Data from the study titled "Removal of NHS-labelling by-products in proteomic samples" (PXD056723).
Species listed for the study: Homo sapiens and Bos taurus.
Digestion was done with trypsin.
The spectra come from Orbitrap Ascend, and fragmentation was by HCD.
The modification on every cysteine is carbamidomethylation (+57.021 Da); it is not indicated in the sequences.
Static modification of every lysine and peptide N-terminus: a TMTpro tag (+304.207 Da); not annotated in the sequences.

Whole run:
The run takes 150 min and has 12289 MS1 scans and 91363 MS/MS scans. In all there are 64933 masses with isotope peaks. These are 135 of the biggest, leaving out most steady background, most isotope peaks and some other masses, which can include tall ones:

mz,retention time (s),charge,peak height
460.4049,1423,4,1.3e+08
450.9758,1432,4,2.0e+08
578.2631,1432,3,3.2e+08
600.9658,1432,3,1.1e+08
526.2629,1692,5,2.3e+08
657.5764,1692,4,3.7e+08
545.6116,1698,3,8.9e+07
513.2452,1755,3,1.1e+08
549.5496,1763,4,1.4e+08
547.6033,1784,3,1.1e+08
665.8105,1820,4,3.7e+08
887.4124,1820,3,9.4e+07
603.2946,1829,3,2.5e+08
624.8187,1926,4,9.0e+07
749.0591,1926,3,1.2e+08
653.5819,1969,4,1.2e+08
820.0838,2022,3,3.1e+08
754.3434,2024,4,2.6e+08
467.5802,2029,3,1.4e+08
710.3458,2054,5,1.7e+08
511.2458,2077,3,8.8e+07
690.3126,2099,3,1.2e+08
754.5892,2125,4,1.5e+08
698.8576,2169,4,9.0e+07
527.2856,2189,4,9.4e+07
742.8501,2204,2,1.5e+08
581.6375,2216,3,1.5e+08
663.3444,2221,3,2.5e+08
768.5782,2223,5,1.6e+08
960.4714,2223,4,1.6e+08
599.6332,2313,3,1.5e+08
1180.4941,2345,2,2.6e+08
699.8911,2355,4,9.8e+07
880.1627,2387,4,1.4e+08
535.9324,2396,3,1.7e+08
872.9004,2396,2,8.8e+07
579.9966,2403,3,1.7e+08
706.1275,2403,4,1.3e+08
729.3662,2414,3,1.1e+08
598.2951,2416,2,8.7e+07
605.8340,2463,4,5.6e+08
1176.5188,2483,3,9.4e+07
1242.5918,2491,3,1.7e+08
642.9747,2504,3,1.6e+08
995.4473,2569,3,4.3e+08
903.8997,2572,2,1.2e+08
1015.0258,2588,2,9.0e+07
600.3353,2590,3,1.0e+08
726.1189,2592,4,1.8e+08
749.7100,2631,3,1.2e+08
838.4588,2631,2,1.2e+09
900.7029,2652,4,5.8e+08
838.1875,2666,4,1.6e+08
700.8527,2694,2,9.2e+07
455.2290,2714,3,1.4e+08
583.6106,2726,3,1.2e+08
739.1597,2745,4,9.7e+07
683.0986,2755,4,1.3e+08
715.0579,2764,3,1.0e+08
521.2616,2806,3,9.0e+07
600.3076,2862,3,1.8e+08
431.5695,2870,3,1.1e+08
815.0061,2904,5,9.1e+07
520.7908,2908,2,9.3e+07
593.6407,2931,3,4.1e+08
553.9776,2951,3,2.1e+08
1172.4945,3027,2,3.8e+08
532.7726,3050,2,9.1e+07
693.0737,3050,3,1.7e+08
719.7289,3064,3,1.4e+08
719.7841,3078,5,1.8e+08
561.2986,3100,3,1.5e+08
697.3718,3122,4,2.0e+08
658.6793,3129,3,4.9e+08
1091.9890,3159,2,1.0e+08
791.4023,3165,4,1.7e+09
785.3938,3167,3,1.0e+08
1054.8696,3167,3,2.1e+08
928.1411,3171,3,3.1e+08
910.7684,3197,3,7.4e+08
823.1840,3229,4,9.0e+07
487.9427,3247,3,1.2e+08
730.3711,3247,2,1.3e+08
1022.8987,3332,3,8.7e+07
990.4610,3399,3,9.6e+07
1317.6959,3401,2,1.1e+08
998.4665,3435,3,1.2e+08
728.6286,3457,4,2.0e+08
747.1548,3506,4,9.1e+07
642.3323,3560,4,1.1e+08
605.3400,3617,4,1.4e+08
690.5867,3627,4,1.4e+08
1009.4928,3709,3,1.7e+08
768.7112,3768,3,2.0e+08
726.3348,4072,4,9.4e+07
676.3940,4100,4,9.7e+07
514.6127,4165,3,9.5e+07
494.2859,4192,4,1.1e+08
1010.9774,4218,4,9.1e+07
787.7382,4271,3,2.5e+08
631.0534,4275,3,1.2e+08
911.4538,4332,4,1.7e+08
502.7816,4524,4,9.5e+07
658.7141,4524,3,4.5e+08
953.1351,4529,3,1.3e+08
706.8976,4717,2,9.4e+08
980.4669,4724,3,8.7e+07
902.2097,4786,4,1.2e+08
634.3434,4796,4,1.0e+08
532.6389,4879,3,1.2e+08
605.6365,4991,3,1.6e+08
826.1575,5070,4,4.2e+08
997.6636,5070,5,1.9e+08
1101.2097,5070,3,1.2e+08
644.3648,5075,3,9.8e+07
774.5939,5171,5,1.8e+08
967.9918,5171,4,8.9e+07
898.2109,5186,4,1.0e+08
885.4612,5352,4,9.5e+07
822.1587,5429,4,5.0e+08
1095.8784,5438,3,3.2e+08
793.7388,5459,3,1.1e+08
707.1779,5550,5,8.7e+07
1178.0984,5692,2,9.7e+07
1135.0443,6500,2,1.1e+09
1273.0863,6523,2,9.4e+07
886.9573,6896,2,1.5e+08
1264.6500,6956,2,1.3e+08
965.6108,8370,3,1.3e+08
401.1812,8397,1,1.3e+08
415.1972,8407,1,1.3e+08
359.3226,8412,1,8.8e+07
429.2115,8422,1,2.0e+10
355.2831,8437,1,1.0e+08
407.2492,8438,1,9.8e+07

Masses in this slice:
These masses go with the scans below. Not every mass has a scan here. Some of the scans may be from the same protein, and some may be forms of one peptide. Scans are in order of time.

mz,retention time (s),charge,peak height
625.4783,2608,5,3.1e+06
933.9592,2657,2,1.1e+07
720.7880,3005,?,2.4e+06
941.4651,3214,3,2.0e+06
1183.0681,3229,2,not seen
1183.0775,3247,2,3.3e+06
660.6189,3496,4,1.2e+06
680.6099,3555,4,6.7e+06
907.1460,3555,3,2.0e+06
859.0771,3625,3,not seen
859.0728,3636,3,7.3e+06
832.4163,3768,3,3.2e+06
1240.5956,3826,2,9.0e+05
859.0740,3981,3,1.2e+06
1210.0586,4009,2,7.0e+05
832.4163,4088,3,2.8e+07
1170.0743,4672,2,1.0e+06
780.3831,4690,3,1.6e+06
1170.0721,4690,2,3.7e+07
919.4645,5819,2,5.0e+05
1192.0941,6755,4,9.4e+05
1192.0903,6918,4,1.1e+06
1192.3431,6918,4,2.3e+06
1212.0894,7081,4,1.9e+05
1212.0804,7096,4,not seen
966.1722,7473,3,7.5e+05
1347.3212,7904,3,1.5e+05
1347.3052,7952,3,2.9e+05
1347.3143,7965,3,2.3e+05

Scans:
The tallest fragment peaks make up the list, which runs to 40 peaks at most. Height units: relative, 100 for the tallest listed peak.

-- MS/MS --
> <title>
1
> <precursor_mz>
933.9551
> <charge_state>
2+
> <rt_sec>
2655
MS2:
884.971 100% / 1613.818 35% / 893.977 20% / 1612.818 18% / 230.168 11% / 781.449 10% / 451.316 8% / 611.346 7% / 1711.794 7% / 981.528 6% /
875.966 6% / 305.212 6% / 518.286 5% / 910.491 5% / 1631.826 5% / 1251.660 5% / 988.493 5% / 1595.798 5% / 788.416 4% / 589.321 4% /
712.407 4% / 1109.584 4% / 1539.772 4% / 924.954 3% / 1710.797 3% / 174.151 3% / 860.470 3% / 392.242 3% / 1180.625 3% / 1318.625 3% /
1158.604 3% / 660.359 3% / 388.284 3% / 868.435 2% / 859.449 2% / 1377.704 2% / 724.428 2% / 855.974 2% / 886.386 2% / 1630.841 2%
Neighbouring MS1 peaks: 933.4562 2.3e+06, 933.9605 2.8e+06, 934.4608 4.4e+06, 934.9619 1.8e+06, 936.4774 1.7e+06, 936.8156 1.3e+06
Assignments:
884.971  prec-H3PO4²⁺
781.449  y4
451.316  y1
611.346  y2
981.528  y6
305.212  tag ion
518.286  b3-H3PO4
910.491  y5
1251.660  y9
988.493  b8-H3PO4
788.416  b6-H3PO4
589.321  b4-H3PO4
1109.584  y7
924.954  prec-H2O²⁺
392.242  b1
1180.625  y8
1318.625  b11-H3PO4
1158.604  b10-H3PO4
660.359  b5-H3PO4
859.449  b7-H3PO4
1377.704  y11-H3PO4
724.428  y3
886.386  b6
Proposed peptide: SGS(ph)AAQAEGLCK
Estimated confidence: confident, 98%
Protein: Dol-P-Man:Man(5)GlcNAc(2)-PP-Dol alpha-1,3-mannosyltransferase (ALG3, Q92685)

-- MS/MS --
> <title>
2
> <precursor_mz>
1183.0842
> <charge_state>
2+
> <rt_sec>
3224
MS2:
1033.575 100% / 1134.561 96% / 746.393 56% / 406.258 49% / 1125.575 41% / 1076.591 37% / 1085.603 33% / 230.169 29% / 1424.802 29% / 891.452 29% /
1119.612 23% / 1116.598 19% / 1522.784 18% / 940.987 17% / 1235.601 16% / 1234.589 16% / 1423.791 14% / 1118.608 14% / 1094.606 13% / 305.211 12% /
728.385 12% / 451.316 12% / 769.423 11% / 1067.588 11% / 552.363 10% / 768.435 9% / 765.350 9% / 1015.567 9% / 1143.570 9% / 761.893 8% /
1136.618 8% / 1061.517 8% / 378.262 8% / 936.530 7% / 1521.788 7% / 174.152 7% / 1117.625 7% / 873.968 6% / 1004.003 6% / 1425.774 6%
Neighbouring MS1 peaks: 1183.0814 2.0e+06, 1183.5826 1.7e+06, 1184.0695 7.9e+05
Assignments:
1033.575  y7
746.393  b5-H3PO4
406.258  b1
1235.601  b9-H3PO4+i
1234.589  b9-H3PO4
1423.791  y11-H3PO4
305.211  tag ion
451.316  y1
552.363  y2
768.435  y4
1015.567  y7-H2O
378.262  a1
936.530  y6
1521.788  y11
Proposed peptide: TPSSS(ph)PPIT(ph)PPASETK
Estimated confidence: likely, 65%
Alternative assignments: TPSS(ph)SPPIT(ph)PPASETK (unlikely, 10%); TPS(ph)SSPPIT(ph)PPASETK (unlikely, 10%)
Protein: Denticleless protein homolog (DTL, Q9NZJ0)

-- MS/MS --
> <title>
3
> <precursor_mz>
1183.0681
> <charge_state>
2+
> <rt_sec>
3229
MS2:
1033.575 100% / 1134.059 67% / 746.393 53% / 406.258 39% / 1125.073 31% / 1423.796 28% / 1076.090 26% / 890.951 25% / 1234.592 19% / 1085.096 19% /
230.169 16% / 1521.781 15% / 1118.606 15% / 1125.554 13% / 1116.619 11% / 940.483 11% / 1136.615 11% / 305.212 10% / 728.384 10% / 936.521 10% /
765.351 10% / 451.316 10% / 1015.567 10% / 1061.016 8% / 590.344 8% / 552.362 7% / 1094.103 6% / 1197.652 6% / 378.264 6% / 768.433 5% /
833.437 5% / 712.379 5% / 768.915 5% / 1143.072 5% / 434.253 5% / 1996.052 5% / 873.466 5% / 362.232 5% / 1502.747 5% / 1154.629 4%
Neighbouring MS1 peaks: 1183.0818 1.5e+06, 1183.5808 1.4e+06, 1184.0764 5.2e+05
Assignments:
1033.575  y7
746.393  b5-H3PO4
406.258  b1
1423.796  y11-H3PO4
1234.592  b9-H3PO4
1521.781  y11
1116.619  y8-H3PO4
305.212  tag ion
936.521  y6
451.316  y1
1015.567  y7-H2O
590.344  b3
552.362  y2
378.264  a1
768.433  y4
Proposed peptide: TPSSS(ph)PPIT(ph)PPASETK
Estimated confidence: probable, 90%
Alternative assignments: TPSS(ph)SPPIT(ph)PPASETK (unlikely, 10%)
Protein: Denticleless protein homolog (DTL, Q9NZJ0)

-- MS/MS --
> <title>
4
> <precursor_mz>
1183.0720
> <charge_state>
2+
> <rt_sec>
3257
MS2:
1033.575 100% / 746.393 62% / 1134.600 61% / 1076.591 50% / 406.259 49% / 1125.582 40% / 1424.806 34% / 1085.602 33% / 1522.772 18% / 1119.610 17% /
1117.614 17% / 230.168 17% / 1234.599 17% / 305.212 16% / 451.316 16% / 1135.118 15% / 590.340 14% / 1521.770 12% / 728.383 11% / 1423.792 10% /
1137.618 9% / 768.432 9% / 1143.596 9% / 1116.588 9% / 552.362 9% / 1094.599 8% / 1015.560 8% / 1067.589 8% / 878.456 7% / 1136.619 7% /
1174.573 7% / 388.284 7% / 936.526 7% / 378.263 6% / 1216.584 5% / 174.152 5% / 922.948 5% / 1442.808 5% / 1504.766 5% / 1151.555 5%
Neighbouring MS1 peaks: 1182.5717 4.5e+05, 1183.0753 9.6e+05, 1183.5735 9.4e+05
Same precursor as scan 3 and at about the same time. The peaks in common include that scan's b1, b3, y1, y2, y4, y6, y7 and y11.
Assignments:
1033.575  y7
746.393  b5-H3PO4
406.259  b1
1522.772  y11+i
1234.599  b9-H3PO4
305.212  tag ion
451.316  y1
590.340  b3
1521.770  y11
1423.792  y11-H3PO4
768.432  y4
552.362  y2
1015.560  y7-H2O
936.526  y6
378.263  a1
1151.555  b8
Proposed peptide: TPSSS(ph)PPIT(ph)PPASETK
Estimated confidence: likely, 80%
Alternative assignments: TPSS(ph)SPPIT(ph)PPASETK (unlikely, 15%)
Protein: Denticleless protein homolog (DTL, Q9NZJ0)

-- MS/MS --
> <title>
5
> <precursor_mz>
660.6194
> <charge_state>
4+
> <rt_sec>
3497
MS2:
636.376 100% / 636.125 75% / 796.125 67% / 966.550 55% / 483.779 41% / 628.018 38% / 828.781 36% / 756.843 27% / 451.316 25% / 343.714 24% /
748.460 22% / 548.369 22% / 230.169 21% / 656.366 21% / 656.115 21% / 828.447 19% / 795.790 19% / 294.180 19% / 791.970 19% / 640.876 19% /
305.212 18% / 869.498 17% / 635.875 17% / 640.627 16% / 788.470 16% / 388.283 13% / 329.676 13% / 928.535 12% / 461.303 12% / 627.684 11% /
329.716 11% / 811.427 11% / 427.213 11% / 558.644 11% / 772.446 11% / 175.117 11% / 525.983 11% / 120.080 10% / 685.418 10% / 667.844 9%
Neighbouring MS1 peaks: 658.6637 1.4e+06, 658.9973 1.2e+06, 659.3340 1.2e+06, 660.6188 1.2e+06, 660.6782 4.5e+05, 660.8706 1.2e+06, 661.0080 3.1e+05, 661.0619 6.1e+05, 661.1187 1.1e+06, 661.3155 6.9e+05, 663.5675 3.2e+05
Assignments:
636.376  prec-H3PO4⁴⁺+i
636.125  prec-H3PO4⁴⁺
966.550  y6
483.779  y6²⁺
451.316  y1
343.714  b4-H3PO4²⁺
748.460  y8²⁺
656.366  prec-NH3⁴⁺
656.115  prec-H2O⁴⁺
828.447  b10-H2O²⁺
294.180  b3-H3PO4²⁺
791.970  y9²⁺
305.212  tag ion
869.498  y5
788.470  b10-H3PO4²⁺
928.535  y12²⁺
427.213  b5-H2O²⁺
558.644  b10³⁺
772.446  y4
120.080  F immonium
685.418  y3
Proposed peptide: RGS(ph)VSSVSPKPPSSFK
Estimated confidence: confident, 98%
Protein: Denticleless protein homolog (DTL, Q9NZJ0)

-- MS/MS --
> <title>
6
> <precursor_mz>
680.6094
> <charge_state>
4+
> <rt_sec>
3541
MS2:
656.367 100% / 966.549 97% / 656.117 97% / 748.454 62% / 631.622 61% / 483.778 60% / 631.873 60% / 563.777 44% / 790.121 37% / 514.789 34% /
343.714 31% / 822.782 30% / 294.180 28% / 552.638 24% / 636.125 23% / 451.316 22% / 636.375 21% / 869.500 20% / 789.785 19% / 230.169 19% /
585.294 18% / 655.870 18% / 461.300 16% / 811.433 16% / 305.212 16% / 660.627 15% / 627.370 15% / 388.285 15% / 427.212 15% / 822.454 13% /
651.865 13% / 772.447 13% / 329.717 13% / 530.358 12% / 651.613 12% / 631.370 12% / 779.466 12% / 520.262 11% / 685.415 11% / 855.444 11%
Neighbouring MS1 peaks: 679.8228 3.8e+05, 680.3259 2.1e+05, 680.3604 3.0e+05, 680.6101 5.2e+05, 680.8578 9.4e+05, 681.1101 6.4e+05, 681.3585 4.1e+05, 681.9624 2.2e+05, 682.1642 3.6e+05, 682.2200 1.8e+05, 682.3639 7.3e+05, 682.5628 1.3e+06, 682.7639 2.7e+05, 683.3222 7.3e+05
Against scan 5, this peptide measures about 79.96 Da heavier. Shared peaks include scan 5's y1, y3, y4, y5, y6, y6²⁺ and y8²⁺. Moved by the same mass, divided by the ion's charge: scan 5's b10³⁺ to 585.294.
Assignments:
656.367  prec-H3PO4⁴⁺+i
966.549  y6
656.117  prec-H3PO4⁴⁺
748.454  y8²⁺
483.778  y6²⁺
563.777  b8-H3PO4²⁺
343.714  b4-H3PO4²⁺
294.180  b3-H3PO4²⁺
451.316  y1
869.500  y5
585.294  b10³⁺
305.212  tag ion
427.212  b5-H3PO4²⁺
772.447  y4
530.358  internal-PK
520.262  b7-H3PO4²⁺
685.415  y3
Proposed peptide: RGS(ph)VS(ph)SVSPKPPSSFK
Estimated confidence: likely, 80%
Alternative assignments: RGS(ph)VSSVS(ph)PKPPSSFK (unlikely, 10%); RGS(ph)VSS(ph)VSPKPPSSFK (unlikely, 5%)
Protein: Denticleless protein homolog (DTL, Q9NZJ0)

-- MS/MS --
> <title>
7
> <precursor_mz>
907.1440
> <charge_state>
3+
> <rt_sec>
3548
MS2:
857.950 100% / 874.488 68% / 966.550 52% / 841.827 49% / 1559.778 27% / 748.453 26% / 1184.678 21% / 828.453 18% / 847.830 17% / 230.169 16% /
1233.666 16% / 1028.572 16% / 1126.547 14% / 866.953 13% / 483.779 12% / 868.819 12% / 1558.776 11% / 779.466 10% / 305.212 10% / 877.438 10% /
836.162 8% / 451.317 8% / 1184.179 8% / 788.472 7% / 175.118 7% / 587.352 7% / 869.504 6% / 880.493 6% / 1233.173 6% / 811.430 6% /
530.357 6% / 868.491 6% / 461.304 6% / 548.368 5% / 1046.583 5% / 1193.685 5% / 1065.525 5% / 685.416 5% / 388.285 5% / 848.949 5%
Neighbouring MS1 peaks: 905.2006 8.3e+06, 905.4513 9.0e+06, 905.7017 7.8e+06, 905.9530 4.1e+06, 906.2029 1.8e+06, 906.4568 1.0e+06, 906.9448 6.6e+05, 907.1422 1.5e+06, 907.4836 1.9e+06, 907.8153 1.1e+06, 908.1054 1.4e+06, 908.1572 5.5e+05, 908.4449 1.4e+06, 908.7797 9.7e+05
Assignments:
874.488  prec-H3PO4³⁺
966.550  y6
748.453  y8²⁺
828.453  b10-H3PO4²⁺
1126.547  b8-H3PO4
483.779  y6²⁺
305.212  tag ion
877.438  b10²⁺
451.317  y1
587.352  b3-H3PO4
869.504  y5
685.416  y3
Proposed peptide: RGS(ph)VSSVS(ph)PKPPSSFK
Estimated confidence: unlikely, 35%
Alternative assignments: RGSVS(ph)SVS(ph)PKPPSSFK (unlikely, 20%); RGSVSS(ph)VS(ph)PKPPSSFK (unlikely, 20%); RGS(ph)VS(ph)SVSPKPPSSFK (unlikely, 5%)
Protein: Denticleless protein homolog (DTL, Q9NZJ0), if the peptide is right

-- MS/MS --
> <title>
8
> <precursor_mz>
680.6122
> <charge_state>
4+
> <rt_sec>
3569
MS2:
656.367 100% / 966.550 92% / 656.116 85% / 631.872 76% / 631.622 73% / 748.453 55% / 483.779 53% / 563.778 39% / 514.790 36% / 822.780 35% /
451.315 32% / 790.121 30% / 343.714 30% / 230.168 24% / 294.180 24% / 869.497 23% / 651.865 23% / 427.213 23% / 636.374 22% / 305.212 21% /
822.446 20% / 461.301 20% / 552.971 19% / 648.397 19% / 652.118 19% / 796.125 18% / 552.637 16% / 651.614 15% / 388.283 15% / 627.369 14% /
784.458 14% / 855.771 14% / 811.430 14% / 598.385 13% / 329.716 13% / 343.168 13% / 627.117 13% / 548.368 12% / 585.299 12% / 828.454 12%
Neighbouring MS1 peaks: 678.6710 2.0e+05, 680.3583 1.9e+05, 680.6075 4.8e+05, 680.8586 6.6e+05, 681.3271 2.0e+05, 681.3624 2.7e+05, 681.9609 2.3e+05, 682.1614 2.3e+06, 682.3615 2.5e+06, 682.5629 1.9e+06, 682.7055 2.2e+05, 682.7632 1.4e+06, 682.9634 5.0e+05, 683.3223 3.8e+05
Compared with scan 5, the neutral mass is about 79.97 Da heavier. Recurring here: scan 5's y1, y5, y6, y6²⁺ and y8²⁺. Shifted by that mass, divided by the ion's charge: scan 5's b10³⁺ to 585.299.
Assignments:
656.367  prec-H3PO4⁴⁺+i
966.550  y6
656.116  prec-H3PO4⁴⁺
748.453  y8²⁺
483.779  y6²⁺
563.778  b8-H3PO4²⁺
451.315  y1
343.714  b4-H3PO4²⁺
294.180  b3-H3PO4²⁺
869.497  y5
427.213  b5-H2O²⁺
305.212  tag ion
598.385  y2
343.168  b3²⁺
585.299  b10³⁺
828.454  b10-H3PO4²⁺
Proposed peptide: RGS(ph)VSSVS(ph)PKPPSSFK
Estimated confidence: possible, 50%
Alternative assignments: RGS(ph)VS(ph)SVSPKPPSSFK (unlikely, 35%)
Protein: Denticleless protein homolog (DTL, Q9NZJ0)

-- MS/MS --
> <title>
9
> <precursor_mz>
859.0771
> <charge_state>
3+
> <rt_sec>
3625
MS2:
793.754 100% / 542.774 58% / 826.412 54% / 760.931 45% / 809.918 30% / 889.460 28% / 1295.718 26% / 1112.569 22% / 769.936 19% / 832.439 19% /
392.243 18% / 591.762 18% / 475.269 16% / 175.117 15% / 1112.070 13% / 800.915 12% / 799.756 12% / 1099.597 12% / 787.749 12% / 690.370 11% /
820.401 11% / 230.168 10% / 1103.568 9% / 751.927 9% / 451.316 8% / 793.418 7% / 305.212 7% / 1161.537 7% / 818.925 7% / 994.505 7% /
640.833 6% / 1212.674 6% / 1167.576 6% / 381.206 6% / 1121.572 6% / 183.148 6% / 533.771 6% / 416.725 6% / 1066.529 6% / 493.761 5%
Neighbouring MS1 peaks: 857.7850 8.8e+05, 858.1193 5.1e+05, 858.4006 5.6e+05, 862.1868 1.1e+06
Assignments:
542.774  y10-H3PO4²⁺
826.412  prec-H3PO4³⁺
889.460  b8
1295.718  b12-H3PO4
832.439  b7
392.243  b1
591.762  y10²⁺
475.269  y4
175.117  y1
1099.597  b10
690.370  b5
305.212  tag ion
1212.674  b11
Proposed peptide: SPSGGAAGPLLT(ph)PS(ph)QSLDGSRR
Estimated confidence: possible, 55%
Alternative assignments: SPSGGAAGPLLT(ph)PSQS(ph)LDGSRR (unlikely, 35%)
Protein: BTB/POZ domain-containing protein KCTD12 (KCTD12, Q96CX2)

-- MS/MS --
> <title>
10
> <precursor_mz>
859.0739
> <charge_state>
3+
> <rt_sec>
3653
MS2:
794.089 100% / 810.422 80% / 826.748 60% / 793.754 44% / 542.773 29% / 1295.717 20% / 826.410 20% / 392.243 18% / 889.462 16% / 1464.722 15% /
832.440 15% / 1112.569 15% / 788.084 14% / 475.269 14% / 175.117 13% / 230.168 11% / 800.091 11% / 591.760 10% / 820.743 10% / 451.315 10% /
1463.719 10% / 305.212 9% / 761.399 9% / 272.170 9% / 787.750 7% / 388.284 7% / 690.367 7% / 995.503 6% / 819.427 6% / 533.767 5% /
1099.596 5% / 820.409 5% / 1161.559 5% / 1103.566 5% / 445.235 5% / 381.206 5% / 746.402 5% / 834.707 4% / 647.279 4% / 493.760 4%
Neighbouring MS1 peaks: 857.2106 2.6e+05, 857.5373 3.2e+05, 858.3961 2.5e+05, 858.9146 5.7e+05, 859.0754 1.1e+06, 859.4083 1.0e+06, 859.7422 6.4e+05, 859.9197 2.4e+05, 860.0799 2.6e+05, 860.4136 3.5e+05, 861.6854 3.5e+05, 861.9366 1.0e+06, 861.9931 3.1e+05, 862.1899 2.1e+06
Assignments:
542.773  y10-H3PO4²⁺
1295.717  b12-H3PO4
826.410  prec-H3PO4³⁺
392.243  b1
889.462  b8
832.440  b7
475.269  y4
175.117  y1
591.760  y10²⁺
305.212  tag ion
761.399  b6
690.367  b5
1099.596  b10
Proposed peptide: SPSGGAAGPLLT(ph)PS(ph)QSLDGSRR
Estimated confidence: possible, 45%
Alternative assignments: SPSGGAAGPLLT(ph)PSQS(ph)LDGSRR (possible, 40%)
Protein: BTB/POZ domain-containing protein KCTD12 (KCTD12, Q96CX2)

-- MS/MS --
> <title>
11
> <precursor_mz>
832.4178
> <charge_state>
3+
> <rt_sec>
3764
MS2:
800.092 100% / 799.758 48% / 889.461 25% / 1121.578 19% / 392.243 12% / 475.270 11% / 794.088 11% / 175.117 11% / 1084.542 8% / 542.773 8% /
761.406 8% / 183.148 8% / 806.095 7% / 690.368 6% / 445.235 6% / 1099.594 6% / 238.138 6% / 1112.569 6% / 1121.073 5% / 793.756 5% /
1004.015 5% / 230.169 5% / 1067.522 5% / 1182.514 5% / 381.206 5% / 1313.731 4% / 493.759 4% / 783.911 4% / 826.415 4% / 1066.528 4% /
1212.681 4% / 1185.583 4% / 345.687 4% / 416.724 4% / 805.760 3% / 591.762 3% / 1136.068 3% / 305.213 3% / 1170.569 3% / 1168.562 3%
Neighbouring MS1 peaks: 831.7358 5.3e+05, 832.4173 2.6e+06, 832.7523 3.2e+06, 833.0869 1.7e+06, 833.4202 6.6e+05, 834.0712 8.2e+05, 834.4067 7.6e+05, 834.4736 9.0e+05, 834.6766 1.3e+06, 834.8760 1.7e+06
Assignments:
800.092  prec-H3PO4³⁺+i
799.758  prec-H3PO4³⁺
889.461  b8
392.243  b1
475.270  y4
175.117  y1
1084.542  y10-H3PO4
542.773  y10-H3PO4²⁺
761.406  b6
690.368  b5
1099.594  b10
238.138  y4²⁺
1182.514  y10
1313.731  b12
826.415  prec-H2O³⁺
1212.681  b11
1185.583  y11-H3PO4
591.762  y10²⁺
305.213  tag ion
Proposed peptide: SPSGGAAGPLLTPS(ph)QSLDGSRR
Estimated confidence: possible, 55%
Alternative assignments: SPSGGAAGPLLTPSQS(ph)LDGSRR (unlikely, 35%)
Protein: BTB/POZ domain-containing protein KCTD12 (KCTD12, Q96CX2)

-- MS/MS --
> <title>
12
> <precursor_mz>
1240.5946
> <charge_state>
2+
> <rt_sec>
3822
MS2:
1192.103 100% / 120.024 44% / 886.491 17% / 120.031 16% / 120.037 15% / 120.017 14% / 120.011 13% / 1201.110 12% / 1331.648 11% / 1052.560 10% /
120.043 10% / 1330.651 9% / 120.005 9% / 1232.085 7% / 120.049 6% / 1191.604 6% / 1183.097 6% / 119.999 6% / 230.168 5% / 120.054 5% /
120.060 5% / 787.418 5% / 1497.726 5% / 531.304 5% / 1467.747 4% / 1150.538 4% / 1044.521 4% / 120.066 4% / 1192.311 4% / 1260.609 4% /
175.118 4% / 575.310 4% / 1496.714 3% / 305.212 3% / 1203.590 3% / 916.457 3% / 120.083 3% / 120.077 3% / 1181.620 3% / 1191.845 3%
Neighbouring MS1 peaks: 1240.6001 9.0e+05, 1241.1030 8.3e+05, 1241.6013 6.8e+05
Assignments:
886.491  y8
1331.648  b11+i
1052.560  y10-H3PO4
1330.651  b11
1232.085  prec-NH3²⁺
1191.604  prec-H3PO4²⁺
787.418  b4
1497.726  b13-H3PO4+i
531.304  b2
1150.538  y10
1044.521  b7
175.118  y1
575.310  y5
1496.714  b13-H3PO4
305.212  tag ion
916.457  b5
Proposed peptide: PEQQEGASAGAPS(ph)PTLELASR
Estimated confidence: probable, 90%
Protein: BTB/POZ domain-containing protein KCTD12 (KCTD12, Q96CX2)

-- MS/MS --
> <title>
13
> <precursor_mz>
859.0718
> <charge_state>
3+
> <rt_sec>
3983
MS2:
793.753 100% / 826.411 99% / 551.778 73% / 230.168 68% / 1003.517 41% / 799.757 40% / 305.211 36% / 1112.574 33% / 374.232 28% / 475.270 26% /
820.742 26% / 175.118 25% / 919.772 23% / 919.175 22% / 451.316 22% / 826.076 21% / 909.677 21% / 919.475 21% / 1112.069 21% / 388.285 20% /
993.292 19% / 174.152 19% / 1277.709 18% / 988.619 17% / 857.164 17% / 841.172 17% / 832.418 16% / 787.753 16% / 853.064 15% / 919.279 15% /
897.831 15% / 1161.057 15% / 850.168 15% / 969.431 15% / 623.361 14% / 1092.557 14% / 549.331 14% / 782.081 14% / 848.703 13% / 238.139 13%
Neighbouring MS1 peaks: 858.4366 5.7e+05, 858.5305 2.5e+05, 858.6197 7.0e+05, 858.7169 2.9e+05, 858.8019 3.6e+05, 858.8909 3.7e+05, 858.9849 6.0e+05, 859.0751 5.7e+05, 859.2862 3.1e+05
Assignments:
826.411  prec-H3PO4³⁺
551.778  y10²⁺
1003.517  y21-H3PO4²⁺
305.211  tag ion
475.270  y4
175.118  y1
853.064  prec-H2O³⁺
969.431  b8
238.139  y4²⁺
Proposed peptide: S(ph)PSGGAAGPLLT(ph)PSQSLDGSRR
Estimated confidence: probable, 85%
Protein: BTB/POZ domain-containing protein KCTD12 (KCTD12, Q96CX2)

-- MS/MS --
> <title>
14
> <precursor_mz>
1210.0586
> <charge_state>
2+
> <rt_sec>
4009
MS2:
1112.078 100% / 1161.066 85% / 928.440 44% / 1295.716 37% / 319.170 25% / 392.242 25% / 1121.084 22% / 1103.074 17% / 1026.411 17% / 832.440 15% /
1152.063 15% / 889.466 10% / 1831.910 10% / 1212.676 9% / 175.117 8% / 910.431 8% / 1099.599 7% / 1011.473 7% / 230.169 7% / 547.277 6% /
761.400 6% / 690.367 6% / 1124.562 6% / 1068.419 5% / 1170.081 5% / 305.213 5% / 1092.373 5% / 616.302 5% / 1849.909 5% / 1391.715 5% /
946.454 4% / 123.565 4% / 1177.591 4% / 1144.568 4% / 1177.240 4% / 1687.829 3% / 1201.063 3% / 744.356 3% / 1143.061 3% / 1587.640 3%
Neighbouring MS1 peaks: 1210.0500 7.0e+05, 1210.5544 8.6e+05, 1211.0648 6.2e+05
Assignments:
1161.066  prec-H3PO4²⁺
928.440  y9-H3PO4
1295.716  b12-H3PO4
319.170  y3
392.242  b1
1026.411  y9
832.440  b7
889.466  b8
1212.676  b11
175.117  y1
1099.599  b10
547.277  y5
761.400  b6
690.367  b5
305.213  tag ion
616.302  y6-H3PO4
1687.829  b15-H2O
1201.063  prec-H2O²⁺
744.356  y7-H3PO4
Proposed peptide: SPSGGAAGPLLT(ph)PSQS(ph)LDGSR
Estimated confidence: probable, 90%
Alternative assignments: SPSGGAAGPLLT(ph)PS(ph)QSLDGSR (unlikely, 5%)
Protein: BTB/POZ domain-containing protein KCTD12 (KCTD12, Q96CX2)

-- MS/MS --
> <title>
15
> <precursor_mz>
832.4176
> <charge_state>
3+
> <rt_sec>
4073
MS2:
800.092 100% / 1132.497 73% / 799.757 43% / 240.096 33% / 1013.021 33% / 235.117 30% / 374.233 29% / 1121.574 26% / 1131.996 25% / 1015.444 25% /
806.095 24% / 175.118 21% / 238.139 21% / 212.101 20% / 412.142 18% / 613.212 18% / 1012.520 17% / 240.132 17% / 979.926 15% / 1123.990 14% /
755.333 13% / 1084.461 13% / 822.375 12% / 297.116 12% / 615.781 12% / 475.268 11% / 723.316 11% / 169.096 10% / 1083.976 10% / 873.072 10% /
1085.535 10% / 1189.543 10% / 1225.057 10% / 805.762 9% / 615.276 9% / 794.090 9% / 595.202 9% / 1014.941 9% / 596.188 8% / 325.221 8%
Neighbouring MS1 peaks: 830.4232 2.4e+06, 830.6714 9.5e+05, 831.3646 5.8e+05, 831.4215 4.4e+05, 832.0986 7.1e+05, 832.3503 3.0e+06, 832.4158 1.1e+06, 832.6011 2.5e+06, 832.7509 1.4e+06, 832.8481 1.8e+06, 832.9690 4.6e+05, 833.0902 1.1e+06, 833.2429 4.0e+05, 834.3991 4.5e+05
Compared with scan 13, this peptide measures about 79.96 Da lighter. Recurring here: scan 13's y1, y4 and y4²⁺.
Assignments:
800.092  prec-H3PO4³⁺+i
799.757  prec-H3PO4³⁺
1013.021  y21²⁺+i
175.118  y1
238.139  y4²⁺
1012.520  y21²⁺
475.268  y4
1085.535  y10-NH3
Proposed peptide: S(ph)PSGGAAGPLLTPSQSLDGSRR
Estimated confidence: possible, 60%
Protein: BTB/POZ domain-containing protein KCTD12 (KCTD12, Q96CX2), if the peptide is right

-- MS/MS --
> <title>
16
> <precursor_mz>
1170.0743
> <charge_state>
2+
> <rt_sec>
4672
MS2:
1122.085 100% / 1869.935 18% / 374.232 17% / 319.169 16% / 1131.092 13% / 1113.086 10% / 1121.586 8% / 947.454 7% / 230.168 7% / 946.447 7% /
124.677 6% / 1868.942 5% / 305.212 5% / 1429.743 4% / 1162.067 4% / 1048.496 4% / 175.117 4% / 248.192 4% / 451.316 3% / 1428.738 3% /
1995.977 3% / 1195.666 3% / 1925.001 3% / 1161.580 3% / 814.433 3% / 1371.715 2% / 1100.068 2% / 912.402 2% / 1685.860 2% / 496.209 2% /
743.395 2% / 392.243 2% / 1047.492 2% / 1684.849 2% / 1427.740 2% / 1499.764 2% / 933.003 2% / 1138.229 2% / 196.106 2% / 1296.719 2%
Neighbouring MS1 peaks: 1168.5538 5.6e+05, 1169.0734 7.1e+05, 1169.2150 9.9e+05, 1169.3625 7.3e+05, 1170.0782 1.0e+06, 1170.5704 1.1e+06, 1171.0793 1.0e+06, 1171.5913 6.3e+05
Against scan 14, this peptide measures about 79.97 Da lighter. Shared peaks include scan 14's y1 and y3. Shifted by that mass: that scan's y9 to 946.447.
Assignments:
319.169  y3
947.454  y9+i
946.447  y9
305.212  tag ion
1429.743  y14+2i
175.117  y1
1428.738  y14+i
814.433  b7-H3PO4
912.402  b7
743.395  b6-H3PO4
1047.492  y10
1427.740  y14
Proposed peptide: S(ph)PSGGAAGPLLTPSQSLDGSR
Estimated confidence: likely, 65%
Alternative assignments: SPS(ph)GGAAGPLLTPSQSLDGSR (unlikely, 25%)
Protein: BTB/POZ domain-containing protein KCTD12 (KCTD12, Q96CX2)

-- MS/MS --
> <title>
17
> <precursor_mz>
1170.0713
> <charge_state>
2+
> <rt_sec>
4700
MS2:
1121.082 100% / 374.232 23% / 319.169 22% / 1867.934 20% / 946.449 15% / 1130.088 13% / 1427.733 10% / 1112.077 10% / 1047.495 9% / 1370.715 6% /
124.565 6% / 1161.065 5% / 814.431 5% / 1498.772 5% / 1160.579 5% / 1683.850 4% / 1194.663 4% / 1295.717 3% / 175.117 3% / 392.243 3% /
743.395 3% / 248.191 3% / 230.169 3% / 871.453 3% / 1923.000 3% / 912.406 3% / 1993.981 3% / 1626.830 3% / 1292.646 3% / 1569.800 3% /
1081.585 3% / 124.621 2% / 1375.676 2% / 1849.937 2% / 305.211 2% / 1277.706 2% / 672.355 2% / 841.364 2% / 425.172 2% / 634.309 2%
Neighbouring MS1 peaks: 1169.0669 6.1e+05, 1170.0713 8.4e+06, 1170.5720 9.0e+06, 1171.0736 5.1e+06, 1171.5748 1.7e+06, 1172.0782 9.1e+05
Against scan 14, the neutral mass is about 79.97 Da lighter. Recurring here: scan 14's y1 and y3. Shifted by that mass: that scan's y9 to 946.449.
Assignments:
1121.082  prec-H3PO4²⁺
319.169  y3
1867.934  y20
946.449  y9
1427.733  y14
1047.495  y10
1370.715  y13
1161.065  prec-H2O²⁺
814.431  b7-H3PO4
1498.772  y15
1160.579  y11
1683.850  y18
1194.663  b11-H3PO4
1295.717  b12-H3PO4
175.117  y1
743.395  b6-H3PO4
871.453  b8-H3PO4
1923.000  b18-H3PO4
912.406  b7
1626.830  y17
1292.646  b11
1569.800  y16
1081.585  b10-H3PO4
1375.676  b12-H2O
1849.937  y20-H2O
305.211  tag ion
672.355  b5-H3PO4
841.364  b6
634.309  y6
Proposed peptide: S(ph)PSGGAAGPLLTPSQSLDGSR
Estimated confidence: probable, 95%
Protein: BTB/POZ domain-containing protein KCTD12 (KCTD12, Q96CX2)

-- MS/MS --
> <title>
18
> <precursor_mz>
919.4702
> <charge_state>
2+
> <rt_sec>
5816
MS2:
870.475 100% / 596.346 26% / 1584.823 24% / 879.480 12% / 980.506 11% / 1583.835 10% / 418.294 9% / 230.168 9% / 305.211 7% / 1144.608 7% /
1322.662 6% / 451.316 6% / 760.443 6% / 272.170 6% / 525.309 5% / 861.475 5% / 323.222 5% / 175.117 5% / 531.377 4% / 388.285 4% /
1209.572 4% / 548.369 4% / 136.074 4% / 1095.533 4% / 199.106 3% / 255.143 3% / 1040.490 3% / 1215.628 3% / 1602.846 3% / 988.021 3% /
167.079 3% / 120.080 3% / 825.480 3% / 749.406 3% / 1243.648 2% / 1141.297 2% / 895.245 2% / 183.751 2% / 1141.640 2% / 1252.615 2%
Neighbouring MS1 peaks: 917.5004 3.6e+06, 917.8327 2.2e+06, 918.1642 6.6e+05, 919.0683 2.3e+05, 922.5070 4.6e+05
Assignments:
870.475  prec-H3PO4²⁺
596.346  y6
980.506  y10-H3PO4
418.294  b1
305.211  tag ion
1144.608  b8-H3PO4
1322.662  y13-H3PO4
760.443  b4
272.170  y2
525.309  y5
175.117  y1
531.377  b2
1209.572  y12-H3PO4
1095.533  y11-H3PO4
255.143  y2-NH3
Proposed peptide: ILNDLS(ph)SDAPGVPR
Estimated confidence: possible, 55%
Alternative assignments: ILNDLSS(ph)DAPGVPR (possible, 40%)
Protein: Cyclic AMP-responsive element-binding protein 1 (CREB1, P16220)

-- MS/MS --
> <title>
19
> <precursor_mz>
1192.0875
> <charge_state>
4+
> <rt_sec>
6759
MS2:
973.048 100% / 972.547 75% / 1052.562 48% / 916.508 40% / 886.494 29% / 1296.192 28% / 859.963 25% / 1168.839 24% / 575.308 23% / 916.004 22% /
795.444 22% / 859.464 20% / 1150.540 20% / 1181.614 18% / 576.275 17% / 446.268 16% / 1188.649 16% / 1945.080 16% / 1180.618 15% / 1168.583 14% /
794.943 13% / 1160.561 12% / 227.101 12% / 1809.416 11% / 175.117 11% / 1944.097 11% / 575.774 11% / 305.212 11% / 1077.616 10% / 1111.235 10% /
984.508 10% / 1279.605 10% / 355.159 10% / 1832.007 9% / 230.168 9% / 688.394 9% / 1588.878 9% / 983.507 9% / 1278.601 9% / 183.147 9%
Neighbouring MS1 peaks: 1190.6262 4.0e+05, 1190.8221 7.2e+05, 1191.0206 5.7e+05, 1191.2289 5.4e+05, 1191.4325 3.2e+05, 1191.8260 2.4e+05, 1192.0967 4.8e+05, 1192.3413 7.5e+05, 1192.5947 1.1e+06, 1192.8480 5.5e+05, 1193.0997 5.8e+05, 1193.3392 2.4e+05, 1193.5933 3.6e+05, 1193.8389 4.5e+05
Against scan 12, the neutral mass is about 2285.15 Da heavier. The peaks in common include that scan's y1, y5, y8 and y10.
Assignments:
973.048  b13²⁺+i
972.547  b13²⁺
1052.562  y10-H3PO4
916.508  b12²⁺+i
886.494  y8
859.963  b11²⁺+i
575.308  y5
916.004  b12²⁺
795.444  b10²⁺+i
859.464  b11²⁺
1150.540  y10
1181.614  y12-H3PO4+i
446.268  y4
1180.618  y12-H3PO4
794.943  b10²⁺
227.101  internal-EP
175.117  y1
1944.097  b13
575.774  y10²⁺
305.212  tag ion
1077.616  b15²⁺
1279.605  y12+i
355.159  internal-PEQ
688.394  y6
1588.878  b10
1278.601  y12
Proposed peptide: GVHKEGSLGDELLPLGYSEPEQQEGASAGAPS(ph)PTLELASR
Estimated confidence: probable, 90%
Protein: BTB/POZ domain-containing protein KCTD12 (KCTD12, Q96CX2)

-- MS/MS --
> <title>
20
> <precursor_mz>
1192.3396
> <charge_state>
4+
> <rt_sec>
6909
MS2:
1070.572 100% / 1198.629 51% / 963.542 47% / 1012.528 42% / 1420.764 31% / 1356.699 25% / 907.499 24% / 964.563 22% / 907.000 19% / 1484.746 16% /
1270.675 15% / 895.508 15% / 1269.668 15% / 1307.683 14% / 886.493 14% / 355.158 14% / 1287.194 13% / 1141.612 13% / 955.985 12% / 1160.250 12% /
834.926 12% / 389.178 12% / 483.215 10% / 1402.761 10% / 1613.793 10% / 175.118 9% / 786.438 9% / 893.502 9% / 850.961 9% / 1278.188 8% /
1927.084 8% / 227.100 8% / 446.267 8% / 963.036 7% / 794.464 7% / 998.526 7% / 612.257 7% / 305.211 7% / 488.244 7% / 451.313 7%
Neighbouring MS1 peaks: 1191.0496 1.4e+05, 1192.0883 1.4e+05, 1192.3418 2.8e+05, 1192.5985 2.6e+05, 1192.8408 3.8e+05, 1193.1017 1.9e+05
Assignments:
1070.572  y10
1198.629  y12
963.542  b13-H3PO4²⁺
1012.528  b13²⁺
1356.699  y14
907.499  b12-H3PO4²⁺+i
907.000  b12-H3PO4²⁺
1484.746  y16
1270.675  y13+i
1269.668  y13
886.493  y8
355.158  internal-PEQ
1141.612  y11
955.985  b12²⁺
834.926  b10²⁺
483.215  internal-PEQQ
1613.793  y17
175.118  y1
227.100  internal-EP
446.267  y4
612.257  internal-PEQQE
305.211  tag ion
Proposed peptide: GVHKEGS(ph)LGDELLPLGYSEPEQQEGASAGAPSPTLELASR via the M+1 peak
Estimated confidence: likely, 75%
Alternative assignments: GVHKEGS(ph)LGDELLPLGYSEPEQQ(deam)EGASAGAPSPTLELASR (unlikely, 5%); GVHKEGS(ph)LGDELLPLGYSEPEQ(deam)QEGASAGAPSPTLELASR (unlikely, 5%)
Protein: BTB/POZ domain-containing protein KCTD12 (KCTD12, Q96CX2)

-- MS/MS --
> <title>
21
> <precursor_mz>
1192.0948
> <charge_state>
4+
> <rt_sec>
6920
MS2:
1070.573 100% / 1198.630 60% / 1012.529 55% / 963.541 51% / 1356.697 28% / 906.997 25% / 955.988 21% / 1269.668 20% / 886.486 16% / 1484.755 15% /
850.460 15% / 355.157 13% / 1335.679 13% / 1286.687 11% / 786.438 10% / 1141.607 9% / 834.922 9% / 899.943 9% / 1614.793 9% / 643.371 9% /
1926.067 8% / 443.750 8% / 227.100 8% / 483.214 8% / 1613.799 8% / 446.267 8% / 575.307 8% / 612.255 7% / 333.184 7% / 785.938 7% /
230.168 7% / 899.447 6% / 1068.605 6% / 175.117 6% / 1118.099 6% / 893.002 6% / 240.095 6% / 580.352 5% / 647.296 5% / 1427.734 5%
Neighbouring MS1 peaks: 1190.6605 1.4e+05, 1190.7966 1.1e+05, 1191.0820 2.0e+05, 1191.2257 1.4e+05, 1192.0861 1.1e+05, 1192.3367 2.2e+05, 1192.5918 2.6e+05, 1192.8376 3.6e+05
The same precursor as scan 19, but 3 min later. A modification may sit on another residue here, which would move the fragments between the two sites. The peaks in common include that scan's y1, y4, y5 and y8.
Assignments:
1070.573  y10
1198.630  y12
1012.529  b13²⁺
963.541  b13-H3PO4²⁺
1356.697  y14
906.997  b12-H3PO4²⁺
955.988  b12²⁺
1269.668  y13
886.486  y8
1484.755  y16
850.460  b11-H3PO4²⁺
355.157  internal-PEQ
1335.679  b19²⁺
1286.687  b19-H3PO4²⁺
786.438  b10-H3PO4²⁺+i
1141.607  y11
834.922  b10²⁺
899.943  b11²⁺+i
1614.793  y17+i
643.371  b7-H3PO4²⁺
1926.067  b13-H3PO4
443.750  y8²⁺
227.100  internal-EP
483.214  internal-PEQQ
1613.799  y17
446.267  y4
575.307  y5
612.255  internal-PEQQE
333.184  y3
785.938  b10-H3PO4²⁺
899.447  b11²⁺
1068.605  b15-H3PO4²⁺
175.117  y1
580.352  b5²⁺
647.296  internal-PLGYSE
1427.734  y15
Proposed peptide: GVHKEGS(ph)LGDELLPLGYSEPEQQEGASAGAPSPTLELASR
Estimated confidence: confident, 99%
Protein: BTB/POZ domain-containing protein KCTD12 (KCTD12, Q96CX2)

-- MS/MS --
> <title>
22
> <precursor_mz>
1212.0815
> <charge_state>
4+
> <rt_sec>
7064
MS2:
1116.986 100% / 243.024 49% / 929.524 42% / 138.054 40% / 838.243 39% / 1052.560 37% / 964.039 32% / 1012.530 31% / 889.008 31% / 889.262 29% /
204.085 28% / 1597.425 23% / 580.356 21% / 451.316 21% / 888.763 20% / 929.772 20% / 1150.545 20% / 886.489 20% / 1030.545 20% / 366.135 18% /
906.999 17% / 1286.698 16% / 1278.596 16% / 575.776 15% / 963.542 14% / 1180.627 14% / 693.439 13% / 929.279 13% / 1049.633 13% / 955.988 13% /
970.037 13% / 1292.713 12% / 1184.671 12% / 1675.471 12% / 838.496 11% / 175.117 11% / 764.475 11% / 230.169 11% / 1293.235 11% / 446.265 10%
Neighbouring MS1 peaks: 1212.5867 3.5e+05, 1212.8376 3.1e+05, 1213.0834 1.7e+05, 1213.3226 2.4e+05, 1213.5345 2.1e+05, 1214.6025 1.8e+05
Against scan 21, the neutral mass is about 79.95 Da heavier. Shared peaks include scan 21's b5²⁺, b12²⁺, b13²⁺, y1, y4 and y8. Moved by the same mass: scan 21's y10 to 1150.545, y12 to 1278.596.
Assignments:
1052.560  y10-H3PO4
964.039  b13-H3PO4²⁺+i
1012.530  b13²⁺
580.356  b5²⁺
1150.545  y10
886.489  y8
906.999  b12-H3PO4²⁺
1286.698  b19-H3PO4²⁺
1278.596  y12
575.776  y10²⁺
963.542  b13-H3PO4²⁺
1180.627  y12-H3PO4
955.988  b12²⁺
175.117  y1
446.265  y4
Proposed peptide: GVHKEGS(ph)LGDELLPLGYSEPEQQEGASAGAPS(ph)PTLELASR
Estimated confidence: possible, 60%
Protein: BTB/POZ domain-containing protein KCTD12 (KCTD12, Q96CX2), if the peptide is right

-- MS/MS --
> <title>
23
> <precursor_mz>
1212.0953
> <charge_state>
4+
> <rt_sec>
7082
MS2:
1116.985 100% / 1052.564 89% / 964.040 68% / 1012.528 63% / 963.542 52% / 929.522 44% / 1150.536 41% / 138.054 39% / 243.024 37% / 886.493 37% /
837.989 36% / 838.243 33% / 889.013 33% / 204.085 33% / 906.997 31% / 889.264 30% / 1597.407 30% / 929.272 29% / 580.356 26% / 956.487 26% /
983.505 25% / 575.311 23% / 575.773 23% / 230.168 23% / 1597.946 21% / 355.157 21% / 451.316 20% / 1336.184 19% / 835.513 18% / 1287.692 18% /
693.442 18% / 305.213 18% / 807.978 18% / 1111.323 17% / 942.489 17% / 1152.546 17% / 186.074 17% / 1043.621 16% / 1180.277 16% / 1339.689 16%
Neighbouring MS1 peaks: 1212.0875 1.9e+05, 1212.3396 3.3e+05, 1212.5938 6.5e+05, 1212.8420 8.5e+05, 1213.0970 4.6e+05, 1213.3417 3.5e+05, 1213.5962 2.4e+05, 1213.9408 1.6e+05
Against scan 21, this peptide measures about 80.00 Da heavier. The peaks in common include that scan's b5²⁺, b13²⁺, y5 and y8.
Assignments:
1052.564  y10-H3PO4
964.040  b13-H3PO4²⁺+i
1012.528  b13²⁺
963.542  b13-H3PO4²⁺
1150.536  y10
886.493  y8
906.997  b12-H3PO4²⁺
580.356  b5²⁺
575.311  y5
575.773  y10²⁺
355.157  internal-PEQ
305.213  tag ion
Proposed peptide: GVHKEGS(ph)LGDELLPLGYSEPEQQEGASAGAPS(ph)PTLELASR
Estimated confidence: possible, 60%
Protein: BTB/POZ domain-containing protein KCTD12 (KCTD12, Q96CX2), if the peptide is right

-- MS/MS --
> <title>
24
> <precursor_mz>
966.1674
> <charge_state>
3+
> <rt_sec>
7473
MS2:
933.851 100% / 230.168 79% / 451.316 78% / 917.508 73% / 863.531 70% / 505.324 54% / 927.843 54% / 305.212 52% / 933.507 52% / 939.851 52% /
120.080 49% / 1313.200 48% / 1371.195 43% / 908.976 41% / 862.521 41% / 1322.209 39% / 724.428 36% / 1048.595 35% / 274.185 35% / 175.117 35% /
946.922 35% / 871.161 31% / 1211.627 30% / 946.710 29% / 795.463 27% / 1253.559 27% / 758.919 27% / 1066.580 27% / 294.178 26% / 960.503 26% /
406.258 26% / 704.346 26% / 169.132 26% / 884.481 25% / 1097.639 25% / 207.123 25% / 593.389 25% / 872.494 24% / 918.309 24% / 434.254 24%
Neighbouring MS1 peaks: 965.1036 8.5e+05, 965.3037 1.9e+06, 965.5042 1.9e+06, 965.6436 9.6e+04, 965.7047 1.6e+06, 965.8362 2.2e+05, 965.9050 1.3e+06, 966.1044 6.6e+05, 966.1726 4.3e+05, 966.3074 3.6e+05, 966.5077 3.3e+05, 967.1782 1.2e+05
Assignments:
451.316  y1
505.324  y2-NH3
305.212  tag ion
724.428  y4
795.463  y5
406.258  a1
704.346  b4-H3PO4
593.389  y3
434.254  b1
Proposed peptide: ENSS(ph)PENKNWLLAMAAK via the M+1 peak
Estimated confidence: unlikely, 35%
Alternative assignments: ENS(ph)SPENKN(deam)WLLAMAAK (unlikely, 20%); ENS(ph)SPENKNWLLAMAAK via the M+1 peak (unlikely, 20%); ENS(ph)SPEN(deam)KNWLLAMAAK (unlikely, 15%)
Protein: Denticleless protein homolog (DTL, Q9NZJ0)

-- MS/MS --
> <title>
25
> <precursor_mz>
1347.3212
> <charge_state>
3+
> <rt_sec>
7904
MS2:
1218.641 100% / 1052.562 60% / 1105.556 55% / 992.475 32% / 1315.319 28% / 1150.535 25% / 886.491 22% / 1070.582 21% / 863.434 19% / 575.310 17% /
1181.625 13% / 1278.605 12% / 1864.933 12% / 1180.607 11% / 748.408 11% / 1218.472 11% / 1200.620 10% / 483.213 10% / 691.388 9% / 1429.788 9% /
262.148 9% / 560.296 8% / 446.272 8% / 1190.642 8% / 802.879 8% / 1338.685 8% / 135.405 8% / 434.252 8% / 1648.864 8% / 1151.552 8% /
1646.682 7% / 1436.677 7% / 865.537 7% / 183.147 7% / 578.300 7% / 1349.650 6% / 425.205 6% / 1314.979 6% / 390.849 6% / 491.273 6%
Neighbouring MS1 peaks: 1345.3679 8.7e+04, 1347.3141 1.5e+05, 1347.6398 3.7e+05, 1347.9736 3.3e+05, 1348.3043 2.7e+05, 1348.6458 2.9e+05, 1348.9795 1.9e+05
Against scan 19, this peptide measures about 725.38 Da lighter. The peaks in common include that scan's y4, y5, y8, y10 and y12.
Assignments:
1218.641  b9
1052.562  y10-H3PO4
1105.556  b8
992.475  b7
1150.535  y10
886.491  y8
863.434  b6
575.310  y5
1278.605  y12
1864.933  b15
748.408  b5
1200.620  b9-H2O
483.213  internal-PEQQ
691.388  b4
262.148  y2
560.296  b3-H2O
446.272  y4
1190.642  a9
1338.685  y14-H3PO4
434.252  b1
1648.864  b13
1436.677  y14
578.300  b3
491.273  b2
Proposed peptide: EGSLGDELLPLGYSEPEQQEGASAGAPS(ph)PTLELASR
Estimated confidence: probable, 90%
Protein: BTB/POZ domain-containing protein KCTD12 (KCTD12, Q96CX2)

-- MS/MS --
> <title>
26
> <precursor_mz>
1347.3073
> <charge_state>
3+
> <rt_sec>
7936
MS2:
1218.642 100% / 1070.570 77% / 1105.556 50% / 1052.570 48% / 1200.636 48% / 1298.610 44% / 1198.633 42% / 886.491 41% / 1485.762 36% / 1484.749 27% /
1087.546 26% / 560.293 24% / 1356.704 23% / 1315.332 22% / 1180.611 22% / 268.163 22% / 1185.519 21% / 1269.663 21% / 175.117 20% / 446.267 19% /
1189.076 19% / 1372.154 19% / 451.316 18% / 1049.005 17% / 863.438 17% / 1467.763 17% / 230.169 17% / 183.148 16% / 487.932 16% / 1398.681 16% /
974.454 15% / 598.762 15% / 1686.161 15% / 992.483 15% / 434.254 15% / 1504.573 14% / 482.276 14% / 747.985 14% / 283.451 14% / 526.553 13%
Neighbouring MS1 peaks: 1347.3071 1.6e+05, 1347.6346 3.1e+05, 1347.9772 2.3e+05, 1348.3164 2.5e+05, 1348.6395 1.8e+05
The same precursor as scan 25. A modification may sit on another residue here, which would move the fragments between the two sites. Shared peaks include that scan's b1, b6, b7, b8, b9, y4 and y8.
Assignments:
1218.642  b9
1070.570  y10
1105.556  b8
1052.570  y10-H2O
1200.636  b9-H2O
1198.633  y12
886.491  y8
1485.762  y16+i
1484.749  y16
1087.546  b8-H2O
560.293  b3-H2O
1356.704  y14
1180.611  y12-H2O
268.163  internal-PLG
1269.663  y13
175.117  y1
446.267  y4
863.438  b6
1467.763  b12-H2O
974.454  b7-H2O
992.483  b7
434.254  b1
Proposed peptide: EGSLGDELLPLGYS(ph)EPEQQEGASAGAPSPTLELASR
Estimated confidence: likely, 65%
Alternative assignments: EGS(ph)LGDELLPLGYSEPEQQEGASAGAPSPTLELASR (unlikely, 15%); EGSLGDELLPLGY(ph)SEPEQQEGASAGAPSPTLELASR (unlikely, 5%)
Protein: BTB/POZ domain-containing protein KCTD12 (KCTD12, Q96CX2)

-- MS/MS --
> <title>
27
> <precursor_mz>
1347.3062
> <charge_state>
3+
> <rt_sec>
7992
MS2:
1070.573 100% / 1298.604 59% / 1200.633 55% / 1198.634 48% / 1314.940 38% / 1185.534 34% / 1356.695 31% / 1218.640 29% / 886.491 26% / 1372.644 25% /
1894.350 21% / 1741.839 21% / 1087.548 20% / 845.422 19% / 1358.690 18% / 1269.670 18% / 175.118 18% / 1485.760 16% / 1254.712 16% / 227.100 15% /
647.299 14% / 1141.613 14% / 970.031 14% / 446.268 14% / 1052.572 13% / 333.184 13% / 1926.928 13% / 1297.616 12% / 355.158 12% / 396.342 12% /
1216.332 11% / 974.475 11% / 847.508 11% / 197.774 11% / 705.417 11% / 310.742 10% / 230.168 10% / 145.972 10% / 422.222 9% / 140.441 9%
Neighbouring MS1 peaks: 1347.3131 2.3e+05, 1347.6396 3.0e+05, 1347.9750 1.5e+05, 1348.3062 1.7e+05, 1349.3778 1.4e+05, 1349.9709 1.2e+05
Compared with scan 19, this peptide measures about 725.42 Da lighter. Shared peaks include that scan's y1, y4 and y8.
Assignments:
1070.573  y10
1298.604  b9
1200.633  b9-H3PO4
1198.634  y12
1185.534  b8
1356.695  y14
886.491  y8
1741.839  y18
1087.548  b8-H3PO4
845.422  b6-H3PO4
1269.670  y13
175.118  y1
227.100  internal-EP
647.299  internal-PLGYSE
1141.613  y11
446.268  y4
1052.572  y10-H2O
333.184  y3
355.158  internal-PEQ
974.475  b7-H3PO4
Proposed peptide: EGS(ph)LGDELLPLGYSEPEQQEGASAGAPSPTLELASR
Estimated confidence: probable, 90%
Protein: BTB/POZ domain-containing protein KCTD12 (KCTD12, Q96CX2)

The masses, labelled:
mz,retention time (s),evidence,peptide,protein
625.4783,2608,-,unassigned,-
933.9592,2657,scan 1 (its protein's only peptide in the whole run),SGS(ph)AAQAEGLCK,ALG3 (rests on one peptide)
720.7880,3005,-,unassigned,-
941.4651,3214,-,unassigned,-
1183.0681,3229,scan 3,TPSSS(ph)PPIT(ph)PPASETK (site uncertain),DTL
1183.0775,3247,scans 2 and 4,TPSSS(ph)PPIT(ph)PPASETK (site uncertain),DTL
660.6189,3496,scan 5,RGS(ph)VSSVSPKPPSSFK,DTL
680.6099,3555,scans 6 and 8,RGS(ph)VS(ph)SVSPKPPSSFK (site uncertain),DTL
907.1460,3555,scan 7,RGS(ph)VSSVS(ph)PKPPSSFK (only a guess),"DTL, if the peptide is right"
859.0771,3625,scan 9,SPSGGAAGPLLT(ph)PS(ph)QSLDGSRR (site uncertain),KCTD12
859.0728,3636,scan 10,SPSGGAAGPLLT(ph)PS(ph)QSLDGSRR (site uncertain),KCTD12
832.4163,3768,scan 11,SPSGGAAGPLLTPS(ph)QSLDGSRR (site uncertain),KCTD12
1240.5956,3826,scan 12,PEQQEGASAGAPS(ph)PTLELASR,KCTD12
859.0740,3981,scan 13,S(ph)PSGGAAGPLLT(ph)PSQSLDGSRR,KCTD12
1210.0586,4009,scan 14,SPSGGAAGPLLT(ph)PSQS(ph)LDGSR (site uncertain),KCTD12
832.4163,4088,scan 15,S(ph)PSGGAAGPLLTPSQSLDGSRR (uncertain),"KCTD12, if the peptide is right"
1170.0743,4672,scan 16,S(ph)PSGGAAGPLLTPSQSLDGSR (site uncertain),KCTD12
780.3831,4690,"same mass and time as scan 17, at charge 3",S(ph)PSGGAAGPLLTPSQSLDGSR,KCTD12
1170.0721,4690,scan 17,S(ph)PSGGAAGPLLTPSQSLDGSR,KCTD12
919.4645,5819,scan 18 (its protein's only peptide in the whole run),ILNDLS(ph)SDAPGVPR (site uncertain),CREB1 (rests on one peptide)
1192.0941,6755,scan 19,GVHKEGSLGDELLPLGYSEPEQQEGASAGAPS(ph)PTLELASR,KCTD12
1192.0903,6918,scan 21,GVHKEGS(ph)LGDELLPLGYSEPEQQEGASAGAPSPTLELASR,KCTD12
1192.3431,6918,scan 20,GVHKEGS(ph)LGDELLPLGYSEPEQQEGASAGAPSPTLELASR via the M+1 peak (uncertain),KCTD12
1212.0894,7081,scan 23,GVHKEGS(ph)LGDELLPLGYSEPEQQEGASAGAPS(ph)PTLELASR (uncertain),"KCTD12, if the peptide is right"
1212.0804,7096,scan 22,GVHKEGS(ph)LGDELLPLGYSEPEQQEGASAGAPS(ph)PTLELASR (uncertain),"KCTD12, if the peptide is right"
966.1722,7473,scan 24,ENSS(ph)PENKNWLLAMAAK via the M+1 peak (modification uncertain),DTL
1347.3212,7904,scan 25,EGSLGDELLPLGYSEPEQQEGASAGAPS(ph)PTLELASR,KCTD12
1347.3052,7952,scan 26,EGSLGDELLPLGYS(ph)EPEQQEGASAGAPSPTLELASR (site uncertain),KCTD12
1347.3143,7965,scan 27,EGS(ph)LGDELLPLGYSEPEQQEGASAGAPSPTLELASR,KCTD12

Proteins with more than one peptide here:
- Scans 2, 3, 4, 5, 6, 8 and 24: 3 peptides of Denticleless protein homolog (DTL, Q9NZJ0). These scans cover residues 483-498, 508-523 and 653-669 of its 730 residues. Scan 7 may belong here too.
- Scans 9, 10, 11, 12, 13, 14, 16, 17, 19, 20, 21, 25, 26 and 27: 5 peptides of BTB/POZ domain-containing protein KCTD12 (KCTD12, Q96CX2). These scans cover residues 145-206 of its 325 residues. Scans 15, 22 and 23 may belong here too.